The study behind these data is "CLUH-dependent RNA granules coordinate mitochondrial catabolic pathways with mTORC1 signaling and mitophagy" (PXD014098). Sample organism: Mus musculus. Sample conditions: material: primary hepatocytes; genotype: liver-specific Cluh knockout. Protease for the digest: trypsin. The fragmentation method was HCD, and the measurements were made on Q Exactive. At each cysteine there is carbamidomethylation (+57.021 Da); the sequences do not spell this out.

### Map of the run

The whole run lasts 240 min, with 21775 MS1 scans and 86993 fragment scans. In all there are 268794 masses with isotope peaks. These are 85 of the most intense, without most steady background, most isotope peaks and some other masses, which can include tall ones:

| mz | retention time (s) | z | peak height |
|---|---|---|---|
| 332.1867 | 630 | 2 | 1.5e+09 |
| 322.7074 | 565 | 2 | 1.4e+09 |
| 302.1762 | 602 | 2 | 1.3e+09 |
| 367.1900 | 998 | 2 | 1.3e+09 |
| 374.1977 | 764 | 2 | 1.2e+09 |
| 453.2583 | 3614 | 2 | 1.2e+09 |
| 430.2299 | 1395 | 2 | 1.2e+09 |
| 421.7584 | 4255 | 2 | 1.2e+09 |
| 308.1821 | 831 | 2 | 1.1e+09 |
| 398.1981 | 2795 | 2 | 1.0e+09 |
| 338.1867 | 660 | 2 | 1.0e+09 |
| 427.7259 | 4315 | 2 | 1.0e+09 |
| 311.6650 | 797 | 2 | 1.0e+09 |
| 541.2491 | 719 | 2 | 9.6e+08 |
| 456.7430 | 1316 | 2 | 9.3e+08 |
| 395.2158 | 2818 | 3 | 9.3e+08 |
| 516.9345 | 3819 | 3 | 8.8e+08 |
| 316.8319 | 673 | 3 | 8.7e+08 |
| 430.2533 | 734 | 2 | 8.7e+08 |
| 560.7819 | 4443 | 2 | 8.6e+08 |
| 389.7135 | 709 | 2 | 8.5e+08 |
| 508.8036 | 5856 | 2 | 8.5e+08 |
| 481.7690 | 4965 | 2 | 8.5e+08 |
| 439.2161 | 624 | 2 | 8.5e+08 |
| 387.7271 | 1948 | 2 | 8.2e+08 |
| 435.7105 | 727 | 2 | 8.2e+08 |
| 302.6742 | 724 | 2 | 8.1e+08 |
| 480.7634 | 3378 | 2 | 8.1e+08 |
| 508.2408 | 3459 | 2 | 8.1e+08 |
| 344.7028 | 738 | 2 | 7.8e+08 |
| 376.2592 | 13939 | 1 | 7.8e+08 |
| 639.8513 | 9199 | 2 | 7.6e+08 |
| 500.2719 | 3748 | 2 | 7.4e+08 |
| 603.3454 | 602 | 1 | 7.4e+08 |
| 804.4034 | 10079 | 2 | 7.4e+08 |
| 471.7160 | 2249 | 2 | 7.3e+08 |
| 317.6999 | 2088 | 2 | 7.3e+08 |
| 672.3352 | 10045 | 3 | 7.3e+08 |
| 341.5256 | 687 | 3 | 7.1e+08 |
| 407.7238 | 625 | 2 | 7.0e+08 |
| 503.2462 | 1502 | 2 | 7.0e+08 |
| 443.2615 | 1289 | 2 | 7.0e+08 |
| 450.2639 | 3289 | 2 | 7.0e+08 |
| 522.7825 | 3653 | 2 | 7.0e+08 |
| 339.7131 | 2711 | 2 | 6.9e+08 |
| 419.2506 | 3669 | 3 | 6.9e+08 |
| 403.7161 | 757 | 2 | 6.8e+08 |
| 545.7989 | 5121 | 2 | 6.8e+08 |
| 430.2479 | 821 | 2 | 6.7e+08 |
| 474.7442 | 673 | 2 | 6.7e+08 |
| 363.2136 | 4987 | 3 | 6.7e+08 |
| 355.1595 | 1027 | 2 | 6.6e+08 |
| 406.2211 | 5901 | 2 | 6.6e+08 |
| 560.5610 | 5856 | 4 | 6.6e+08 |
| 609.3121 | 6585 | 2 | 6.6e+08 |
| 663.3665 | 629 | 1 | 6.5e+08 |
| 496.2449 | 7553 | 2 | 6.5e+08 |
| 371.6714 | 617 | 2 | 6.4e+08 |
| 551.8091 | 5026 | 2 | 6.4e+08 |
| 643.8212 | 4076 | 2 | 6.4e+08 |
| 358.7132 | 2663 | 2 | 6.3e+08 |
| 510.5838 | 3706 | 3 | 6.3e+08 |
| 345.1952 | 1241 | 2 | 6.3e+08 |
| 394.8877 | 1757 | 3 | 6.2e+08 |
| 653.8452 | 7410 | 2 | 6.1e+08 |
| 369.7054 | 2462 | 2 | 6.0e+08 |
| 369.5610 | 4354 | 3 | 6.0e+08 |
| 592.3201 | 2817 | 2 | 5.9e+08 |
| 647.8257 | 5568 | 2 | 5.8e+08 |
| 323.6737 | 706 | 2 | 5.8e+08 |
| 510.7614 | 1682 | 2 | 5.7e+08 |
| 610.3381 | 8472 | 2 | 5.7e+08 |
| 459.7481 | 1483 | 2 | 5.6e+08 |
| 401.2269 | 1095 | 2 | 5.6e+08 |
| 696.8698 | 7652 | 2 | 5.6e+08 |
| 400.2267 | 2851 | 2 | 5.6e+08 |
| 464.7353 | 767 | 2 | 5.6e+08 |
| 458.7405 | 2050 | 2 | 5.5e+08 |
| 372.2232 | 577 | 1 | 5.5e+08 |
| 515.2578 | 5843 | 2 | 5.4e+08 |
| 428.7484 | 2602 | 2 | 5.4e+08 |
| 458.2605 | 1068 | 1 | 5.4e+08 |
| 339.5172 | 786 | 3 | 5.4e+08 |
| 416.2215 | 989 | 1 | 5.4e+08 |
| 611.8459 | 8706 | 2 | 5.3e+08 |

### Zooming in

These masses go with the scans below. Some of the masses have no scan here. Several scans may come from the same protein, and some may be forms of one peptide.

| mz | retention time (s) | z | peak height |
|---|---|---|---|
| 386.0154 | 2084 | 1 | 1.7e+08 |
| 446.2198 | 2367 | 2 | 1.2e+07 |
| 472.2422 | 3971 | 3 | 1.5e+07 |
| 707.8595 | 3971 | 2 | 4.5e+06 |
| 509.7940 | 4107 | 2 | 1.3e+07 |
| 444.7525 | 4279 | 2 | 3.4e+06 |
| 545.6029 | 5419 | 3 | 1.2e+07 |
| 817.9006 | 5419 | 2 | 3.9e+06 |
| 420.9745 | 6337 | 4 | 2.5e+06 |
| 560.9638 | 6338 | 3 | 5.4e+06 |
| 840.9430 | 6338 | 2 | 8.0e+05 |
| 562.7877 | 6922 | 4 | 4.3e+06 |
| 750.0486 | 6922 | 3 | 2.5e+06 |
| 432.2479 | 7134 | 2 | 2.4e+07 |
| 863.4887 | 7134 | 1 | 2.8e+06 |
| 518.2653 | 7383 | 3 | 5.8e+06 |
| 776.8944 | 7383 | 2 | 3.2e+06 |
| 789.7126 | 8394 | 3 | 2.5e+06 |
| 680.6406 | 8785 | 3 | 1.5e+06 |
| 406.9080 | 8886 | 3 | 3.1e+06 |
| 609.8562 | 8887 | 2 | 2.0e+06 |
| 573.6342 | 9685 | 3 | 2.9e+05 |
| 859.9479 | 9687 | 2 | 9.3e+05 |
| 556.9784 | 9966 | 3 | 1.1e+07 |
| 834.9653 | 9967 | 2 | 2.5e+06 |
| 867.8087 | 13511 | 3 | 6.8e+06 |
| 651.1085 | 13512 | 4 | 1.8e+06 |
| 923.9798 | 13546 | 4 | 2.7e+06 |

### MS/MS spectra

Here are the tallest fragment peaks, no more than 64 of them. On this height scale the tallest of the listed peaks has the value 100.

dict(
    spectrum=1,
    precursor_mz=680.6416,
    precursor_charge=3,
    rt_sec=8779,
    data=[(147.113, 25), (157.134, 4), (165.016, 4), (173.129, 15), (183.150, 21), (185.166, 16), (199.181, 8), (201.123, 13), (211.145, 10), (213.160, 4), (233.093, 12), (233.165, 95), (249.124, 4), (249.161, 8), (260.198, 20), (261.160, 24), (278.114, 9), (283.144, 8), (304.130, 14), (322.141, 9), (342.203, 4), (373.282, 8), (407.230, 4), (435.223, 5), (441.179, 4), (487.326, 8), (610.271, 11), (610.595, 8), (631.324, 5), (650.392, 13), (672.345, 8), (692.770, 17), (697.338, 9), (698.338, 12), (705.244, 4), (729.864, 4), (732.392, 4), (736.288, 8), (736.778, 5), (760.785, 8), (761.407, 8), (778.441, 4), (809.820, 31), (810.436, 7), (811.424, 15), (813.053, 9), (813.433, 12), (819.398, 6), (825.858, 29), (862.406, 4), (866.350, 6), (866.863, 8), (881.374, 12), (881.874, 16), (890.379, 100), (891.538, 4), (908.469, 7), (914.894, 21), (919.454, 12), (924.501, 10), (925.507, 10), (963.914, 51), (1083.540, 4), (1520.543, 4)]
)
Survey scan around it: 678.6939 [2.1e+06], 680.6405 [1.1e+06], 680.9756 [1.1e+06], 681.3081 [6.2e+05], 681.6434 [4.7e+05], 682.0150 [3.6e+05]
Putative peptide: LFECDRDQM(+31.99)YYNLLK - 0.80
Protein: Leucine-rich PPR motif-containing protein, mitochondrial (Lrpprc, Q6PB66), if the peptide is right
Annotation: 147.113 -> y1; 233.165 -> a2; 260.198 -> y2; 261.160 -> b2; 278.114 -> internal-YN; 373.282 -> y3; 407.230 -> y6²⁺; 441.179 -> internal-YYN; 487.326 -> y4; 650.392 -> y5; 825.858 -> y12²⁺; 881.374 -> y13-H2O²⁺; 881.874 -> b13-H2O²⁺; 890.379 -> y13²⁺; 963.914 -> y14²⁺

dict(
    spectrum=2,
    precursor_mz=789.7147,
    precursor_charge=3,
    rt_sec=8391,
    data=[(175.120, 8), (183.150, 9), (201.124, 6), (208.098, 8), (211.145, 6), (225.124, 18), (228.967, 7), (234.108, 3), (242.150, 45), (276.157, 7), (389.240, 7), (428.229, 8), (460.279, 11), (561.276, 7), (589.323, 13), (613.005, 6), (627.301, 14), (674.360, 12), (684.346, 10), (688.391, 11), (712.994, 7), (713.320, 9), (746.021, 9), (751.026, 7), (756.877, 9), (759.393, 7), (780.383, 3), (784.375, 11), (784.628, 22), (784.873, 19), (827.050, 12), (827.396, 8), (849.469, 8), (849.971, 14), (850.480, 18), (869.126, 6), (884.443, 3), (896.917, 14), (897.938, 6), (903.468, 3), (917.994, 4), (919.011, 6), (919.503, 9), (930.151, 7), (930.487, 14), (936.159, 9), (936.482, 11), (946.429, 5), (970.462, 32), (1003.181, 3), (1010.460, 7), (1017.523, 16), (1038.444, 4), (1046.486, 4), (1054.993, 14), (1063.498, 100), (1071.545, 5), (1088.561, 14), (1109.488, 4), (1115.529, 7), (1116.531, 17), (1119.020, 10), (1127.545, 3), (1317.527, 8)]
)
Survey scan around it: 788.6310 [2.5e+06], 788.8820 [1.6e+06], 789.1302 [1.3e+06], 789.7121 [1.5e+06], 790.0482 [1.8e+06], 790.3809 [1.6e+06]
Putative peptide: LQWFCDRCIASNQVEALEK - 0.99
Protein: Leucine-rich PPR motif-containing protein, mitochondrial (Lrpprc, Q6PB66)
Annotation: 225.124 -> b2-NH3; 242.150 -> b2; 276.157 -> y2; 389.240 -> y3; 428.229 -> b3; 460.279 -> y4; 589.323 -> y5; 688.391 -> y6; 759.393 -> y13²⁺; 896.917 -> y15²⁺; 930.487 -> y8; 970.462 -> y16²⁺; 1017.523 -> y9; 1046.486 -> b17²⁺; 1054.993 -> y17-NH3²⁺; 1063.498 -> y17²⁺; 1071.545 -> y10-NH3; 1088.561 -> y10; 1119.020 -> y18-NH3²⁺; 1127.545 -> y18²⁺

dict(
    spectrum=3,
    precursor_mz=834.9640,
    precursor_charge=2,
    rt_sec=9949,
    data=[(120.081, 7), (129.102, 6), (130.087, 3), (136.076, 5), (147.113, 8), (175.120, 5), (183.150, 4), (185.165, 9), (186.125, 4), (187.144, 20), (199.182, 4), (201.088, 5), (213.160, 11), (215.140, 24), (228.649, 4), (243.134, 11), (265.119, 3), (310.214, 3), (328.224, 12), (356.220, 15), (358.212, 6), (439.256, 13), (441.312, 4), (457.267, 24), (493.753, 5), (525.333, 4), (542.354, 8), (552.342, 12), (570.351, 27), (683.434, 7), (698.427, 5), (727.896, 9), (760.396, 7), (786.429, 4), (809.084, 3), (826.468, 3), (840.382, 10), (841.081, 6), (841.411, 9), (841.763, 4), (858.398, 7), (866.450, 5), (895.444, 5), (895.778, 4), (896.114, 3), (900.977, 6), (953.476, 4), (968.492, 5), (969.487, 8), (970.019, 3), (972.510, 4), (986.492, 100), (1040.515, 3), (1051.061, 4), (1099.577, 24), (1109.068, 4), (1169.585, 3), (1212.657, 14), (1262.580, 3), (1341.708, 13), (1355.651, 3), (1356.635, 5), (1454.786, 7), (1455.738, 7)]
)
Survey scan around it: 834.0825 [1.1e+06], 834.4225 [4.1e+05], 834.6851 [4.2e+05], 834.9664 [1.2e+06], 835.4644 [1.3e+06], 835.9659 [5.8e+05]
Putative peptide: TLLELIPELRDNDK - 0.99
Protein: Leucine-rich PPR motif-containing protein, mitochondrial (Lrpprc, Q6PB66)
Annotation: 129.102 -> y1-H2O; 130.087 -> y1-NH3; 147.113 -> y1; 187.144 -> a2; 215.140 -> b2; 243.134 -> internal-LE; 310.214 -> b3-H2O; 328.224 -> b3; 356.220 -> internal-LLE; 439.256 -> b4-H2O; 457.267 -> b4; 493.753 -> y8²⁺; 542.354 -> a5; 552.342 -> b5-H2O; 570.351 -> b5; 683.434 -> b6; 727.896 -> y12²⁺; 760.396 -> y6; 986.492 -> y8; 1099.577 -> y9; 1212.657 -> y10; 1341.708 -> y11; 1454.786 -> y12

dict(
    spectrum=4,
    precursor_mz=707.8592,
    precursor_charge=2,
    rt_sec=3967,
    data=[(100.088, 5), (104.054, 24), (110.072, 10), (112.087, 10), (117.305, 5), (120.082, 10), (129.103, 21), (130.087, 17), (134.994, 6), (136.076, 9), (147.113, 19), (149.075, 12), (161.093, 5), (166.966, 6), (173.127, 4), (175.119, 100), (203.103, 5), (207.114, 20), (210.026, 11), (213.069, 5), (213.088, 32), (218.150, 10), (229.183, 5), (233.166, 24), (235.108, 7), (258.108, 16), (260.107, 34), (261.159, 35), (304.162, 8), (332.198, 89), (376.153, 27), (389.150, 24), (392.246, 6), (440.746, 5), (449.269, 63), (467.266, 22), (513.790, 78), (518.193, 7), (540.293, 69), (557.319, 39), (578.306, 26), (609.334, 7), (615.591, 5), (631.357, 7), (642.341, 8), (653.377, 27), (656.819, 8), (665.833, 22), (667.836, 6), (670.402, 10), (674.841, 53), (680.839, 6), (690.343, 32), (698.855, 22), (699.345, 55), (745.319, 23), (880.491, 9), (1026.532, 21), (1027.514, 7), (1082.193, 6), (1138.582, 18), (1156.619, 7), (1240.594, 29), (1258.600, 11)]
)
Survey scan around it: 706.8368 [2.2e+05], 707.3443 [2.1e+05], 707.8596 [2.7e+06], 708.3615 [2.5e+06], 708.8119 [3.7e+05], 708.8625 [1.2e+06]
Putative peptide: MQEENIIPRER - 0.99
Protein: Leucine-rich PPR motif-containing protein, mitochondrial (Lrpprc, Q6PB66)
Annotation: 104.054 -> immonium M; 112.087 -> immonium R-NH3; 175.119 -> y1; 258.108 -> internal-QE; 260.107 -> b2; 304.162 -> y2; 389.150 -> b3; 392.246 -> y6²⁺; 449.269 -> y7²⁺; 513.790 -> y8²⁺; 518.193 -> b4; 540.293 -> y4-NH3; 557.319 -> y4; 578.306 -> y9²⁺; 642.341 -> y10²⁺; 653.377 -> y5-NH3; 670.402 -> y5; 698.855 -> precursor-H2O²⁺; 699.345 -> precursor-NH3²⁺; 745.319 -> b6; 1138.582 -> y9-NH3; 1240.594 -> b10

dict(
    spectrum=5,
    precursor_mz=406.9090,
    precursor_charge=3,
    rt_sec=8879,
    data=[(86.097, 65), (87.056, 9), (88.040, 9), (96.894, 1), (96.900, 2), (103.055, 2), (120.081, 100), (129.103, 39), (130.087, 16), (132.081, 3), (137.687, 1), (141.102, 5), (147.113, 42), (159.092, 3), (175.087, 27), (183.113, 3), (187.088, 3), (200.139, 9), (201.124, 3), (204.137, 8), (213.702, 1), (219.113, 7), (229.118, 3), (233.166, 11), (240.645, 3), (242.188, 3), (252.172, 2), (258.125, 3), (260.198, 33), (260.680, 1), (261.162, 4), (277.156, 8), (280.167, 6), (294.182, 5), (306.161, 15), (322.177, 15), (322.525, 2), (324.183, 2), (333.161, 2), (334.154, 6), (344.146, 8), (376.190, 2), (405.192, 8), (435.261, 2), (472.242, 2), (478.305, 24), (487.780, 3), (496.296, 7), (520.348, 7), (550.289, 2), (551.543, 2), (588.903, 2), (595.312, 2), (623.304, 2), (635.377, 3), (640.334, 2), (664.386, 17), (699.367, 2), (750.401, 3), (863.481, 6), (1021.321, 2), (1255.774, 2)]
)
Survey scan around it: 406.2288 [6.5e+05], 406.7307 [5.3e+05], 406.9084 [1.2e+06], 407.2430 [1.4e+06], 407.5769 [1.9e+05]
Putative peptide: NLKLDDLFLK - 0.99
Protein: Leucine-rich PPR motif-containing protein, mitochondrial (Lrpprc, Q6PB66)
Annotation: 86.097 -> immonium L/I; 87.056 -> a1; 88.040 -> immonium D; 120.081 -> immonium F; 129.103 -> y1-H2O; 130.087 -> y1-NH3; 147.113 -> y1; 200.139 -> a2; 201.124 -> internal-LD-CO; 204.137 -> y3²⁺; 229.118 -> internal-LD; 233.166 -> internal-LF-CO; 242.188 -> y2-H2O; 260.198 -> y2; 260.680 -> y4²⁺; 261.162 -> internal-LF; 344.146 -> internal-LDD; 376.190 -> internal-DLF; 472.242 -> internal-KLDD; 487.780 -> y8-NH3²⁺; 496.296 -> y8²⁺; 520.348 -> y4; 635.377 -> y5; 699.367 -> b6; 750.401 -> y6; 863.481 -> y7

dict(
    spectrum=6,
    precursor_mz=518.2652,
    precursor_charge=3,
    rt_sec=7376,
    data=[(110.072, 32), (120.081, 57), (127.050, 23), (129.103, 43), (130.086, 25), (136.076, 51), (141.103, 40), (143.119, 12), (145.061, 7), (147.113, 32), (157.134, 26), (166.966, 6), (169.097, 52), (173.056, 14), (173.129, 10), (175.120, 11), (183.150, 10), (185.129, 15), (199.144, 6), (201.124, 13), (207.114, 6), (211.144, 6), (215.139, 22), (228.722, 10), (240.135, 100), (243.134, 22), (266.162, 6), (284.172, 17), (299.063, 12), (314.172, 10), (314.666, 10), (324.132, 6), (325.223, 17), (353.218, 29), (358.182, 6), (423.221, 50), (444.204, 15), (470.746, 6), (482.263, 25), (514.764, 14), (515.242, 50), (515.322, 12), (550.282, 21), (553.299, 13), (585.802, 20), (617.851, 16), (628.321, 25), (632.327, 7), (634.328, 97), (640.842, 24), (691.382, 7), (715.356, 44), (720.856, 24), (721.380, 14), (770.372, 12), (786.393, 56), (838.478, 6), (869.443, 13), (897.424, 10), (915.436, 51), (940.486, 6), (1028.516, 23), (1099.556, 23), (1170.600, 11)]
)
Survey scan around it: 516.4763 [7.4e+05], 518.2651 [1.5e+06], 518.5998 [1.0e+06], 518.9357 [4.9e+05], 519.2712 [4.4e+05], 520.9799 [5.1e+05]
Putative peptide: GDLPAALEASIACHK - 0.99
Protein: Leucine-rich PPR motif-containing protein, mitochondrial (Lrpprc, Q6PB66)
Annotation: 110.072 -> immonium H; 129.103 -> y1-H2O; 130.086 -> y1-NH3; 141.103 -> internal-PA-CO; 145.061 -> a2; 147.113 -> y1; 157.134 -> internal-AL-CO; 169.097 -> internal-PA; 173.056 -> b2; 173.129 -> internal-SI-CO; 183.150 -> internal-LP-CO; 185.129 -> internal-AL; 201.124 -> internal-SI; 211.144 -> internal-LP; 215.139 -> internal-LE-CO; 240.135 -> internal-PAA; 243.134 -> internal-LE; 266.162 -> y2-H2O; 284.172 -> y2; 314.172 -> internal-ALE; 314.666 -> y5²⁺; 353.218 -> internal-LPAA; 358.182 -> y6²⁺; 423.221 -> y12³⁺; 444.204 -> y3; 482.263 -> internal-PAALE; 514.764 -> y9²⁺; 515.242 -> y4; 550.282 -> y10²⁺; 553.299 -> internal-PAALEA; 585.802 -> y11²⁺; 628.321 -> y5; 634.328 -> y12²⁺; 715.356 -> y6; 786.393 -> y7; 897.424 -> y8-H2O; 915.436 -> y8; 1028.516 -> y9; 1099.556 -> y10; 1170.600 -> y11

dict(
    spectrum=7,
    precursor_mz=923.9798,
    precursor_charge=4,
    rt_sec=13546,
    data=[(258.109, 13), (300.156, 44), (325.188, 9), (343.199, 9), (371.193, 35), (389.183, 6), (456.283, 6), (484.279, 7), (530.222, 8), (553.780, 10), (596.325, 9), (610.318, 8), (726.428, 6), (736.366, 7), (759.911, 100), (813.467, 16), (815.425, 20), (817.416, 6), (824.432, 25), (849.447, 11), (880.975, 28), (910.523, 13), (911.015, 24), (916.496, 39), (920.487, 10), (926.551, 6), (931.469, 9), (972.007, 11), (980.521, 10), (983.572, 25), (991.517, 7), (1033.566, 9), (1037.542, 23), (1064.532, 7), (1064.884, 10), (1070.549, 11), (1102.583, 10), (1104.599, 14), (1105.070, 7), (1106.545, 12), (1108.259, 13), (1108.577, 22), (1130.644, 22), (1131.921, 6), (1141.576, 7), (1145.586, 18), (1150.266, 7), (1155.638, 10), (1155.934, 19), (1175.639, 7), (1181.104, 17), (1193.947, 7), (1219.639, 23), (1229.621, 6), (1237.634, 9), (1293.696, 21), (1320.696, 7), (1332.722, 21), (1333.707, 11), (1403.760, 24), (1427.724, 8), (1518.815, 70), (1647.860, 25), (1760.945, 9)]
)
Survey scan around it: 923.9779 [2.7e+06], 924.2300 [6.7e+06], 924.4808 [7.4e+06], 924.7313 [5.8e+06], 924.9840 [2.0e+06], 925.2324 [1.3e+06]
Putative peptide: LDAAIENIEHLLASENQAIEPQYFGLSYLFRK - 0.99
Protein: Leucine-rich PPR motif-containing protein, mitochondrial (Lrpprc, Q6PB66)
Annotation: 258.109 -> internal-DAA; 300.156 -> b3; 343.199 -> a4; 371.193 -> b4; 389.183 -> internal-PQY; 456.283 -> a5; 484.279 -> b5; 553.780 -> b10²⁺; 610.318 -> b11²⁺; 726.428 -> y5; 759.911 -> y12²⁺; 813.467 -> y6; 815.425 -> y13-H2O²⁺; 824.432 -> y13²⁺; 880.975 -> y14²⁺; 916.496 -> y15²⁺; 926.551 -> y7; 931.469 -> b17²⁺; 972.007 -> y16-NH3²⁺; 980.521 -> y16²⁺; 983.572 -> y8; 1037.542 -> y17²⁺; 1070.549 -> y27³⁺; 1106.545 -> b10; 1130.644 -> y9; 1131.921 -> y29³⁺; 1145.586 -> y19²⁺; 1181.104 -> y20²⁺; 1193.947 -> y31³⁺; 1219.639 -> b11; 1237.634 -> y21²⁺; 1293.696 -> y10; 1332.722 -> b12; 1403.760 -> b13; 1518.815 -> y12; 1647.860 -> y13; 1760.945 -> y14

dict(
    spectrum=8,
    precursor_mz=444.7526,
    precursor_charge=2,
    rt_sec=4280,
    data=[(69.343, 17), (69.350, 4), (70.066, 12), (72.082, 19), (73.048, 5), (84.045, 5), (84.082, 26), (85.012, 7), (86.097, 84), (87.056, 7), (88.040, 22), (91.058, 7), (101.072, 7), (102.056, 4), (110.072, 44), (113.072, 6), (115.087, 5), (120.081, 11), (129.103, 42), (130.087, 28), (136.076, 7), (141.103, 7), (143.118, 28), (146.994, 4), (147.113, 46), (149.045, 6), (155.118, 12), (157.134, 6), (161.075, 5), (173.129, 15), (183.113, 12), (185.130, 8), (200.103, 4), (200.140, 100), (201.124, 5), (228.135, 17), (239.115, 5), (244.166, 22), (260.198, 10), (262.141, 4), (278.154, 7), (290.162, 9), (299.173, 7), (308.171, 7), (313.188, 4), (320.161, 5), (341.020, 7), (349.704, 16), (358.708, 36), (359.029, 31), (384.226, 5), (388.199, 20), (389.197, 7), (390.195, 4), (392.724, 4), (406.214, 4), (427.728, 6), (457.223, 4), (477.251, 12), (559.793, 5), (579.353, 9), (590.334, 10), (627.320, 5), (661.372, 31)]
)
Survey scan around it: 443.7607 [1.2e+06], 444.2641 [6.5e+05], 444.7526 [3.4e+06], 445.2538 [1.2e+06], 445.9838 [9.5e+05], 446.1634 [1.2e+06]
Putative peptide: NIALAQMK - 0.99
Protein: Leucine-rich PPR motif-containing protein, mitochondrial (Lrpprc, Q6PB66)
Annotation: 84.045 -> immonium Q-NH3; 84.082 -> immonium K-NH3; 86.097 -> immonium L/I; 87.056 -> a1; 101.072 -> immonium Q; 129.103 -> y1-H2O; 130.087 -> y1-NH3; 147.113 -> y1; 200.140 -> a2; 228.135 -> b2; 278.154 -> y2; 299.173 -> b3; 313.188 -> internal-LAQ; 384.226 -> internal-ALAQ; 406.214 -> y3; 477.251 -> y4; 590.334 -> y5; 661.372 -> y6

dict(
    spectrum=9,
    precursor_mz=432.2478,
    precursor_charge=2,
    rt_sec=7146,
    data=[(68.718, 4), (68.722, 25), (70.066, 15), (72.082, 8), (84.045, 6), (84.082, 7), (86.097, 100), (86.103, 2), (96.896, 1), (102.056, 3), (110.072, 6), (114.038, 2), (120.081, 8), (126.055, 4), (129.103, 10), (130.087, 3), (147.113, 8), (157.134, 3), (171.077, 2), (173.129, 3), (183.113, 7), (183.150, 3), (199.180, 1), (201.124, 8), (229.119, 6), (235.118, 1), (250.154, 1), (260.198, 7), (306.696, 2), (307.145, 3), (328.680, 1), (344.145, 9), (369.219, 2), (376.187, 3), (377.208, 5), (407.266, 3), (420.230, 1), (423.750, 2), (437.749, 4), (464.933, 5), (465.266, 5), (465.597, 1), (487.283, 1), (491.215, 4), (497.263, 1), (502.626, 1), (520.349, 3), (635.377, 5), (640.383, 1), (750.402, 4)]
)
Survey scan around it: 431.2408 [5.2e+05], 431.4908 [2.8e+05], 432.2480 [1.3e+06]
Against scan 5, this peptide measures about 355.22 Da lighter. Recurring here: that scan's y1, y2, y4, y5 and y6. Moved by the same mass: scan 5's b6 to 344.145 (b3 here).
Putative peptide: LDDLFLK - 0.99
Protein: Leucine-rich PPR motif-containing protein, mitochondrial (Lrpprc, Q6PB66)
Annotation: 84.082 -> immonium K-NH3; 86.097 -> immonium L/I; 120.081 -> immonium F; 129.103 -> y1-H2O; 130.087 -> y1-NH3; 147.113 -> y1; 201.124 -> a2; 229.119 -> b2; 260.198 -> y2; 344.145 -> b3; 376.187 -> internal-DLF; 407.266 -> y3; 491.215 -> internal-DDLF; 520.349 -> y4; 635.377 -> y5; 750.402 -> y6

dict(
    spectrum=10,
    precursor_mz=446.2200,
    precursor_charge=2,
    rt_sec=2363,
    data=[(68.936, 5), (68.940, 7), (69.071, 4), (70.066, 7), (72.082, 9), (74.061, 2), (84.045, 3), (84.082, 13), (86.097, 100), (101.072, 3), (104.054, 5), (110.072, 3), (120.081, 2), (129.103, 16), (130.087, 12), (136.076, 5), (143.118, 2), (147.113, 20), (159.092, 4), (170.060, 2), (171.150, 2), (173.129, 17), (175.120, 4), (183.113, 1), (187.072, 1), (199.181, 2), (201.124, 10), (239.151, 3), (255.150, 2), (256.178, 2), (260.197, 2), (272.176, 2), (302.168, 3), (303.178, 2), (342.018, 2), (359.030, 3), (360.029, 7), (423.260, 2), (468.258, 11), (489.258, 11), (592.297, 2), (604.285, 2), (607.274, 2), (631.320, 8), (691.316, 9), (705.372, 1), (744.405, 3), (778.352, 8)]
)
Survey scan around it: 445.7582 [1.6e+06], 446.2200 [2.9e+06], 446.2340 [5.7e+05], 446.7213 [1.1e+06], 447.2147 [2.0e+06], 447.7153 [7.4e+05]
Putative peptide: ISSDWQR - 0.99
Protein: Leucine-rich PPR motif-containing protein, mitochondrial (Lrpprc, Q6PB66)
Annotation: 84.045 -> immonium Q-NH3; 86.097 -> immonium L/I; 101.072 -> immonium Q; 159.092 -> immonium W; 173.129 -> a2; 175.120 -> y1; 183.113 -> b2-H2O; 201.124 -> b2; 303.178 -> y2; 489.258 -> y3; 604.285 -> y4; 691.316 -> y5; 778.352 -> y6

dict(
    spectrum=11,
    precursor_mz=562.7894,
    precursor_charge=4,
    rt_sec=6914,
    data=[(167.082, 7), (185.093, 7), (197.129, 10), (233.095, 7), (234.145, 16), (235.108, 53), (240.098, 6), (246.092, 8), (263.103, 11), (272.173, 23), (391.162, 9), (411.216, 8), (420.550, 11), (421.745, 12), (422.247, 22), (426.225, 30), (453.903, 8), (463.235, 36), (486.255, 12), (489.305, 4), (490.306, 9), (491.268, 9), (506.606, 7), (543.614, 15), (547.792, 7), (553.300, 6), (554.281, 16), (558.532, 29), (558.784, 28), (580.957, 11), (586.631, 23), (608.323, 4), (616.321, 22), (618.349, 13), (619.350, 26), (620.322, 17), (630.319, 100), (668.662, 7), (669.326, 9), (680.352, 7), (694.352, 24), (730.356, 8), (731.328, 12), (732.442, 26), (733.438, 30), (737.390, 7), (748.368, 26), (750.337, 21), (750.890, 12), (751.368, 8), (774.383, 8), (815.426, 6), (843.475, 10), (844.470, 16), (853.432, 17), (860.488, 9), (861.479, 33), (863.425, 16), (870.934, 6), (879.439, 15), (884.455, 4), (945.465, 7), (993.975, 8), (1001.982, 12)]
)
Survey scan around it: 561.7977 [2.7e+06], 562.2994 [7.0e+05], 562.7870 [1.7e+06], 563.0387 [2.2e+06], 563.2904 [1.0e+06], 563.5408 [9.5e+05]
Putative peptide: EERLRQYFHQLQEMNVK - 0.90
Protein: Leucine-rich PPR motif-containing protein, mitochondrial (Lrpprc, Q6PB66)
Annotation: 420.550 -> b9³⁺; 463.235 -> b10³⁺; 486.255 -> y8-H2O²⁺; 491.268 -> y4; 543.614 -> b12³⁺; 558.532 -> precursor-NH3⁴⁺; 558.784 -> precursor-NH3⁴⁺ isotope; 586.631 -> b13³⁺; 630.319 -> b9²⁺; 694.352 -> b10²⁺; 730.356 -> y6-H2O; 748.368 -> y6; 750.890 -> b11²⁺; 870.934 -> b13-NH3²⁺; 879.439 -> b13²⁺; 1001.982 -> b15²⁺

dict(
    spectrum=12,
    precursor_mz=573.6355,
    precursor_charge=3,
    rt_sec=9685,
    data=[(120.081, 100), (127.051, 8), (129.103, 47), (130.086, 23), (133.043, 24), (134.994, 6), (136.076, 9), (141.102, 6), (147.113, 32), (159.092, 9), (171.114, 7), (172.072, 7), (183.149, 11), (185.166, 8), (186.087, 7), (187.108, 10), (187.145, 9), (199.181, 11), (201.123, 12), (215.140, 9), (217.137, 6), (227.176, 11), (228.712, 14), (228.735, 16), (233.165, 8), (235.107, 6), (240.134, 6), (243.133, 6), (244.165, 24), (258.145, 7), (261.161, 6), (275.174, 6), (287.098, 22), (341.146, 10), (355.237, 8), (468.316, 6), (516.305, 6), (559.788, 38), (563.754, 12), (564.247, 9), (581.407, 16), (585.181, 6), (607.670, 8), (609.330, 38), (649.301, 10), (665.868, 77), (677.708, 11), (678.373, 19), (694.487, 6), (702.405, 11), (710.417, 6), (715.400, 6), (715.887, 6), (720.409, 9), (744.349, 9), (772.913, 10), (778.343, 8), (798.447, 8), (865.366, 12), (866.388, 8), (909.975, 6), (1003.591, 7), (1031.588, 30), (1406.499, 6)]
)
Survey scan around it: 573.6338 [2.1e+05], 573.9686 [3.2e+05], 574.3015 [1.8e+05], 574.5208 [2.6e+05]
Putative peptide: QLLLLLCSEENMQK - 0.90
Protein: Leucine-rich PPR motif-containing protein, mitochondrial (Lrpprc, Q6PB66)
Annotation: 129.103 -> y1-H2O; 130.086 -> y1-NH3; 133.043 -> immonium C(cam); 147.113 -> y1; 258.145 -> y2-NH3; 275.174 -> y2; 355.237 -> b3; 468.316 -> b4; 581.407 -> b5; 649.301 -> y5; 694.487 -> b6; 778.343 -> y6; 865.366 -> y7

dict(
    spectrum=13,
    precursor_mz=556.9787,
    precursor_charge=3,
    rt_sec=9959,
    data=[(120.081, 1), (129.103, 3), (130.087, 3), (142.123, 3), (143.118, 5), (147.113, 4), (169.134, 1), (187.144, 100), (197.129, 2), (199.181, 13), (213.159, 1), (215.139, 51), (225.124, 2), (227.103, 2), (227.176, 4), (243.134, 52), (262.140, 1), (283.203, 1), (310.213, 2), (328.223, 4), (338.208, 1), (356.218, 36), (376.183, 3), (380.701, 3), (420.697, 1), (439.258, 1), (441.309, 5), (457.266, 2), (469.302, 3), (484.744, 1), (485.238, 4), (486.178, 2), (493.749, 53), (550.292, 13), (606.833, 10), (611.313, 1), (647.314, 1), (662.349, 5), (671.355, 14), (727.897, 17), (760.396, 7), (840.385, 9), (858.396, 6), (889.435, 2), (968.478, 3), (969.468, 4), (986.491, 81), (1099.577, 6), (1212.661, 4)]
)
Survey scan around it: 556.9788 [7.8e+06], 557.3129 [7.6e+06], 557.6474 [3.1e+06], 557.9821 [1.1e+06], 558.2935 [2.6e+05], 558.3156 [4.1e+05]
Same neutral mass as scan 3, in a different charge state and at about the same time. Shared peaks include scan 3's b4, y1, y6, y8, y8²⁺, y9, y10 and y12²⁺.
Putative peptide: TLLELIPELRDNDK - 0.99
Protein: Leucine-rich PPR motif-containing protein, mitochondrial (Lrpprc, Q6PB66)
Annotation: 129.103 -> y1-H2O; 130.087 -> y1-NH3; 147.113 -> y1; 187.144 -> a2; 197.129 -> b2-H2O; 199.181 -> internal-LL-CO; 215.139 -> b2; 225.124 -> internal-LE-H2O; 227.103 -> internal-PE; 227.176 -> internal-LL; 243.134 -> internal-LE; 262.140 -> y2; 310.213 -> b3-H2O; 328.223 -> b3; 338.208 -> internal-LLE-H2O; 356.218 -> internal-LLE; 376.183 -> y3; 380.701 -> y6²⁺; 439.258 -> b4-H2O; 457.266 -> b4; 469.302 -> internal-LLEL; 484.744 -> y8-H2O²⁺; 485.238 -> y8-NH3²⁺; 493.749 -> y8²⁺; 550.292 -> y9²⁺; 606.833 -> y10²⁺; 611.313 -> internal-PELRD; 647.314 -> y5; 662.349 -> y11-H2O²⁺; 671.355 -> y11²⁺; 727.897 -> y12²⁺; 760.396 -> y6; 889.435 -> y7; 968.478 -> y8-H2O; 969.468 -> y8-NH3; 986.491 -> y8; 1099.577 -> y9; 1212.661 -> y10

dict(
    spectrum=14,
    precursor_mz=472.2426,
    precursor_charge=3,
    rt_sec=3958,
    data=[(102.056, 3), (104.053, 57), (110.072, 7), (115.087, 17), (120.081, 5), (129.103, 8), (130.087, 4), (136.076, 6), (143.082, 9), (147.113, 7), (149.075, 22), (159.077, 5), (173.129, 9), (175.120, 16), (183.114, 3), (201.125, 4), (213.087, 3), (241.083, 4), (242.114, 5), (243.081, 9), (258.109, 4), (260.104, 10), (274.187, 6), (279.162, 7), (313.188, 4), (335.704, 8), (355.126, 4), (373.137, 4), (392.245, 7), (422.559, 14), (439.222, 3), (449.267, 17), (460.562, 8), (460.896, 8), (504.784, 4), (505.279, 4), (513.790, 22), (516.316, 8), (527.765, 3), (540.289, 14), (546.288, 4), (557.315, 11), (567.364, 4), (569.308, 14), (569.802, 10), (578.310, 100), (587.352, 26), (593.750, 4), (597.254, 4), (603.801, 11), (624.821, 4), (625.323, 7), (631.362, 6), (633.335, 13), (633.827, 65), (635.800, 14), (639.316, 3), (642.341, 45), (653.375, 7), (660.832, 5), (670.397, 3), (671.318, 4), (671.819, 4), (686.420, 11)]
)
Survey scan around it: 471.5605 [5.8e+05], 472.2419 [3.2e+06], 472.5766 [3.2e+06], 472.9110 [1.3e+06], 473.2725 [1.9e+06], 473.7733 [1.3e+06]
The same neutral mass as scan 4, at another charge and at about the same time. The peaks in common include that scan's y1, y4, y5, y6²⁺, y7²⁺, y8²⁺, y9²⁺ and y10²⁺.
Putative peptide: MQEENIIPRER - 0.99
Protein: Leucine-rich PPR motif-containing protein, mitochondrial (Lrpprc, Q6PB66)
Annotation: 102.056 -> immonium E; 104.053 -> immonium M; 175.120 -> y1; 243.081 -> b2-NH3; 258.109 -> internal-QE; 260.104 -> b2; 279.162 -> y4²⁺; 335.704 -> y5²⁺; 355.126 -> internal-EEN-H2O; 373.137 -> internal-EEN; 392.245 -> y6²⁺; 449.267 -> y7²⁺; 504.784 -> y8-H2O²⁺; 505.279 -> y8-NH3²⁺; 513.790 -> y8²⁺; 540.289 -> y4-NH3; 557.315 -> y4; 569.308 -> y9-H2O²⁺; 569.802 -> y9-NH3²⁺; 578.310 -> y9²⁺; 633.335 -> y10-H2O²⁺; 633.827 -> y10-NH3²⁺; 642.341 -> y10²⁺; 653.375 -> y5-NH3; 670.397 -> y5

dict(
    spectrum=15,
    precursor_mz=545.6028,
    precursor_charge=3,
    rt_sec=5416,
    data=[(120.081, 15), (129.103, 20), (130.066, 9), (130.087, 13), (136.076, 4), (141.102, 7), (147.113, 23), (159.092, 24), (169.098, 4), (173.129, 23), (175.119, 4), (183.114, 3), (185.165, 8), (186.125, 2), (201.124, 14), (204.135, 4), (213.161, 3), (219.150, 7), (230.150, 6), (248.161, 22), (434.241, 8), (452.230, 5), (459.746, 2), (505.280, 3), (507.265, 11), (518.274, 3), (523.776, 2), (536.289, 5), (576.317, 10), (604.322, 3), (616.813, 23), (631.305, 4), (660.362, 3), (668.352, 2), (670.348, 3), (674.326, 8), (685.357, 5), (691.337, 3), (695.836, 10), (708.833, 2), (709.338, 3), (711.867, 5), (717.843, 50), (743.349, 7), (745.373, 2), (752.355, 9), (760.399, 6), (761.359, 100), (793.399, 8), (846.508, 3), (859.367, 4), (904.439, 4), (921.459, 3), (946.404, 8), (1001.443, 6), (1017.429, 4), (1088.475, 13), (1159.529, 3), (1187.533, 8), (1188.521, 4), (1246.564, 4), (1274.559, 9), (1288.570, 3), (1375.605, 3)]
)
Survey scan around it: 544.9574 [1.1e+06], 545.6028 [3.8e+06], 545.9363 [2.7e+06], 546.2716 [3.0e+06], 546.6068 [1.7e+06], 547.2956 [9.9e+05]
Putative peptide: ISSDWQRADAAWTK - 0.99
Protein: Leucine-rich PPR motif-containing protein, mitochondrial (Lrpprc, Q6PB66)
Annotation: 129.103 -> y1-H2O; 130.087 -> y1-NH3; 147.113 -> y1; 159.092 -> immonium W; 173.129 -> a2; 183.114 -> b2-H2O; 201.124 -> b2; 230.150 -> y2-H2O; 248.161 -> y2; 434.241 -> y3; 459.746 -> y8²⁺; 505.280 -> y4; 523.776 -> y9²⁺; 576.317 -> y5; 616.813 -> y10²⁺; 674.326 -> y11²⁺; 691.337 -> y6; 708.833 -> y12-H2O²⁺; 709.338 -> y12-H2O²⁺ isotope; 717.843 -> y12²⁺; 752.355 -> y13-H2O²⁺; 761.359 -> y13²⁺

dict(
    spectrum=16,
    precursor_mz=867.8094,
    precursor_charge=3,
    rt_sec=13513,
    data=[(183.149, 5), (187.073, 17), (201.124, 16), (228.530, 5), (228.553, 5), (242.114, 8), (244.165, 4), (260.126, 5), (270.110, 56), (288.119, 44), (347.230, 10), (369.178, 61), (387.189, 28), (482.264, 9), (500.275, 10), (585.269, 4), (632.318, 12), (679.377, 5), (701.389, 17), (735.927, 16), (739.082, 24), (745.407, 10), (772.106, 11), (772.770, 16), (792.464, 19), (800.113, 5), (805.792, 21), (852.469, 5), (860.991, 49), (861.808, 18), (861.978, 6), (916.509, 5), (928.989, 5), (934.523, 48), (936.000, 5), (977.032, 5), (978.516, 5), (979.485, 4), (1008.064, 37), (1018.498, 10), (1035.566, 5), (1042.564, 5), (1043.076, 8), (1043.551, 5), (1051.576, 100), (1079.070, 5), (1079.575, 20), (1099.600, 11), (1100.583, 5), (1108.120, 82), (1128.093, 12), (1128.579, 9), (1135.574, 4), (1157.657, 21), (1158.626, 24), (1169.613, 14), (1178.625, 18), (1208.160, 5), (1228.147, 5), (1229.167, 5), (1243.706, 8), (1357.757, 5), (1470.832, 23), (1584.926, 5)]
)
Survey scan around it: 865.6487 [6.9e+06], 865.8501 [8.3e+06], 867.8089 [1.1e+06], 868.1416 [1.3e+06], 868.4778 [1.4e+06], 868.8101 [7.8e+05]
Putative peptide: DATVLSFFHILNGAALRGEIETVK - 0.99
Protein: Leucine-rich PPR motif-containing protein, mitochondrial (Lrpprc, Q6PB66)
Annotation: 187.073 -> b2; 201.124 -> internal-TV; 260.126 -> a3; 270.110 -> b3-H2O; 288.119 -> b3; 347.230 -> y3; 369.178 -> b4-H2O; 387.189 -> b4; 482.264 -> b5-H2O; 500.275 -> b5; 679.377 -> y13²⁺; 735.927 -> y14²⁺; 772.106 -> y21³⁺; 792.464 -> y15²⁺; 805.792 -> y22³⁺; 852.469 -> y16-NH3²⁺; 860.991 -> y16²⁺; 861.808 -> precursor-H2O³⁺; 934.523 -> y17²⁺; 1008.064 -> y18²⁺; 1018.498 -> b9; 1042.564 -> y19-H2O²⁺; 1043.076 -> y19-NH3²⁺; 1051.576 -> y19²⁺; 1099.600 -> y20-NH3²⁺; 1108.120 -> y20²⁺; 1128.093 -> b21²⁺; 1157.657 -> y21²⁺; 1169.613 -> b22-H2O²⁺; 1178.625 -> b22²⁺; 1208.160 -> y22²⁺; 1228.147 -> b23²⁺; 1243.706 -> y12; 1357.757 -> y13; 1470.832 -> y14

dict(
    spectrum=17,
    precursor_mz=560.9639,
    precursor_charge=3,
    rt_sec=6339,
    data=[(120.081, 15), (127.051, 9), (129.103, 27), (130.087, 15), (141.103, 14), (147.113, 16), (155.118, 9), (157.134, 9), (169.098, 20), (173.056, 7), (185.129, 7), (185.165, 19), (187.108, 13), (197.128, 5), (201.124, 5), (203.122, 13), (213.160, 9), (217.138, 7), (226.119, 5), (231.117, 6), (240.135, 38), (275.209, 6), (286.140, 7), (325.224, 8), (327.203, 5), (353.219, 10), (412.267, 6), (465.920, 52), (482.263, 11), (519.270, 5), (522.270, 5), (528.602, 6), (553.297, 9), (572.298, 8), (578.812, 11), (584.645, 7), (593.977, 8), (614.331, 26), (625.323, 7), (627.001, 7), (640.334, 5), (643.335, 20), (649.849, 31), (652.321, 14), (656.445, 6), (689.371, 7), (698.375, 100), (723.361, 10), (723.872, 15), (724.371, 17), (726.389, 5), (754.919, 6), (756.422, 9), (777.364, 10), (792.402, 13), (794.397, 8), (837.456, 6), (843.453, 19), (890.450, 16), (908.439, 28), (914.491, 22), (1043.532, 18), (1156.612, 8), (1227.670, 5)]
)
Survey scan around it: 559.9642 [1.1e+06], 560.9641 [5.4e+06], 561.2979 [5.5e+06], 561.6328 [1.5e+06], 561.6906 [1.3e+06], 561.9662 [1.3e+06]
Compared with scan 6, the neutral mass is about 128.10 Da heavier. Recurring here: that scan's b2 and y1. Shifted by that mass: scan 6's y2 to 412.267 (y3 here), y3 to 572.298 (y4 here), y4 to 643.335 (y5 here), y5 to 756.422 (y6 here), y6 to 843.453 (y7 here).
Putative peptide: GDLPAALEASIACHKK - 0.99
Protein: Leucine-rich PPR motif-containing protein, mitochondrial (Lrpprc, Q6PB66)
Annotation: 129.103 -> y1-H2O; 130.087 -> y1-NH3; 141.103 -> internal-PA-CO; 147.113 -> y1; 157.134 -> internal-AL-CO; 169.098 -> internal-PA; 173.056 -> b2; 185.129 -> internal-AL; 201.124 -> internal-SI; 240.135 -> internal-PAA; 275.209 -> y2; 286.140 -> b3; 353.219 -> internal-LPAA; 412.267 -> y3; 465.920 -> y13³⁺; 482.263 -> internal-PAALE; 522.270 -> y9²⁺; 553.297 -> internal-PAALEA; 572.298 -> y4; 578.812 -> y10²⁺; 614.331 -> y11²⁺; 643.335 -> y5; 649.849 -> y12²⁺; 689.371 -> y13-H2O²⁺; 698.375 -> y13²⁺; 754.919 -> y14²⁺; 756.422 -> y6; 843.453 -> y7; 914.491 -> y8; 1043.532 -> y9; 1156.612 -> y10

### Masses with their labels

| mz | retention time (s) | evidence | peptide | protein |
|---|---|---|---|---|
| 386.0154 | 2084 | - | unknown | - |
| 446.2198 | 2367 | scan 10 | ISSDWQR | Lrpprc |
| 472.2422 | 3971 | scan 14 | MQEENIIPRER | Lrpprc |
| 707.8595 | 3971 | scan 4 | MQEENIIPRER | Lrpprc |
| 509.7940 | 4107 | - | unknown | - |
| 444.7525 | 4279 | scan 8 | NIALAQMK | Lrpprc |
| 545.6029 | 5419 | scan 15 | ISSDWQRADAAWTK | Lrpprc |
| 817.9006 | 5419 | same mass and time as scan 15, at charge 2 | ISSDWQRADAAWTK | Lrpprc |
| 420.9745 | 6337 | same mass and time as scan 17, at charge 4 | GDLPAALEASIACHKK | Lrpprc |
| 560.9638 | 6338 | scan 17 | GDLPAALEASIACHKK | Lrpprc |
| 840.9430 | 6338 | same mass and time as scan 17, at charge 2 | GDLPAALEASIACHKK | Lrpprc |
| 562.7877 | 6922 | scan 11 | EERLRQYFHQLQEMNVK | Lrpprc |
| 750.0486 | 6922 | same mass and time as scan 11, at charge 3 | EERLRQYFHQLQEMNVK | Lrpprc |
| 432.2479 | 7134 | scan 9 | LDDLFLK | Lrpprc |
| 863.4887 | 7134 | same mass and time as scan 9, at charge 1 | LDDLFLK | Lrpprc |
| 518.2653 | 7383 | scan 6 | GDLPAALEASIACHK | Lrpprc |
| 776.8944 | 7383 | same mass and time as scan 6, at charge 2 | GDLPAALEASIACHK | Lrpprc |
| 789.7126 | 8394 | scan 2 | LQWFCDRCIASNQVEALEK | Lrpprc |
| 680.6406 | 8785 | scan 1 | LFECDRDQM(+31.99)YYNLLK (uncertain) | Lrpprc, if the peptide is right |
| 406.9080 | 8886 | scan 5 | NLKLDDLFLK | Lrpprc |
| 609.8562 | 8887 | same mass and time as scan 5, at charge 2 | NLKLDDLFLK | Lrpprc |
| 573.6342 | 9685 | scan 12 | QLLLLLCSEENMQK | Lrpprc |
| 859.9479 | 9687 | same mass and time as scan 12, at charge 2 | QLLLLLCSEENMQK | Lrpprc |
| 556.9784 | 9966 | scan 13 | TLLELIPELRDNDK | Lrpprc |
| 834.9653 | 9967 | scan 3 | TLLELIPELRDNDK | Lrpprc |
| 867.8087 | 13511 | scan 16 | DATVLSFFHILNGAALRGEIETVK | Lrpprc |
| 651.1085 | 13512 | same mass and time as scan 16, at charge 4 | DATVLSFFHILNGAALRGEIETVK | Lrpprc |
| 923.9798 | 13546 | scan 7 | LDAAIENIEHLLASENQAIEPQYFGLSYLFRK | Lrpprc |

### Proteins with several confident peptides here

- Scans 2, 3, 4, 5, 6, 7, 8, 9, 10, 11, 12, 13, 14, 15, 16 and 17: 14 peptides of Leucine-rich PPR motif-containing protein, mitochondrial (Lrpprc, Q6PB66). These scans cover residues 600-616, 683-696, 782-805, 835-850, 922-940, 966-990, 1180-1187, 1191-1222, 1304-1317 and 1346-1355 of its 1392 residues. Scan 1 may belong here too.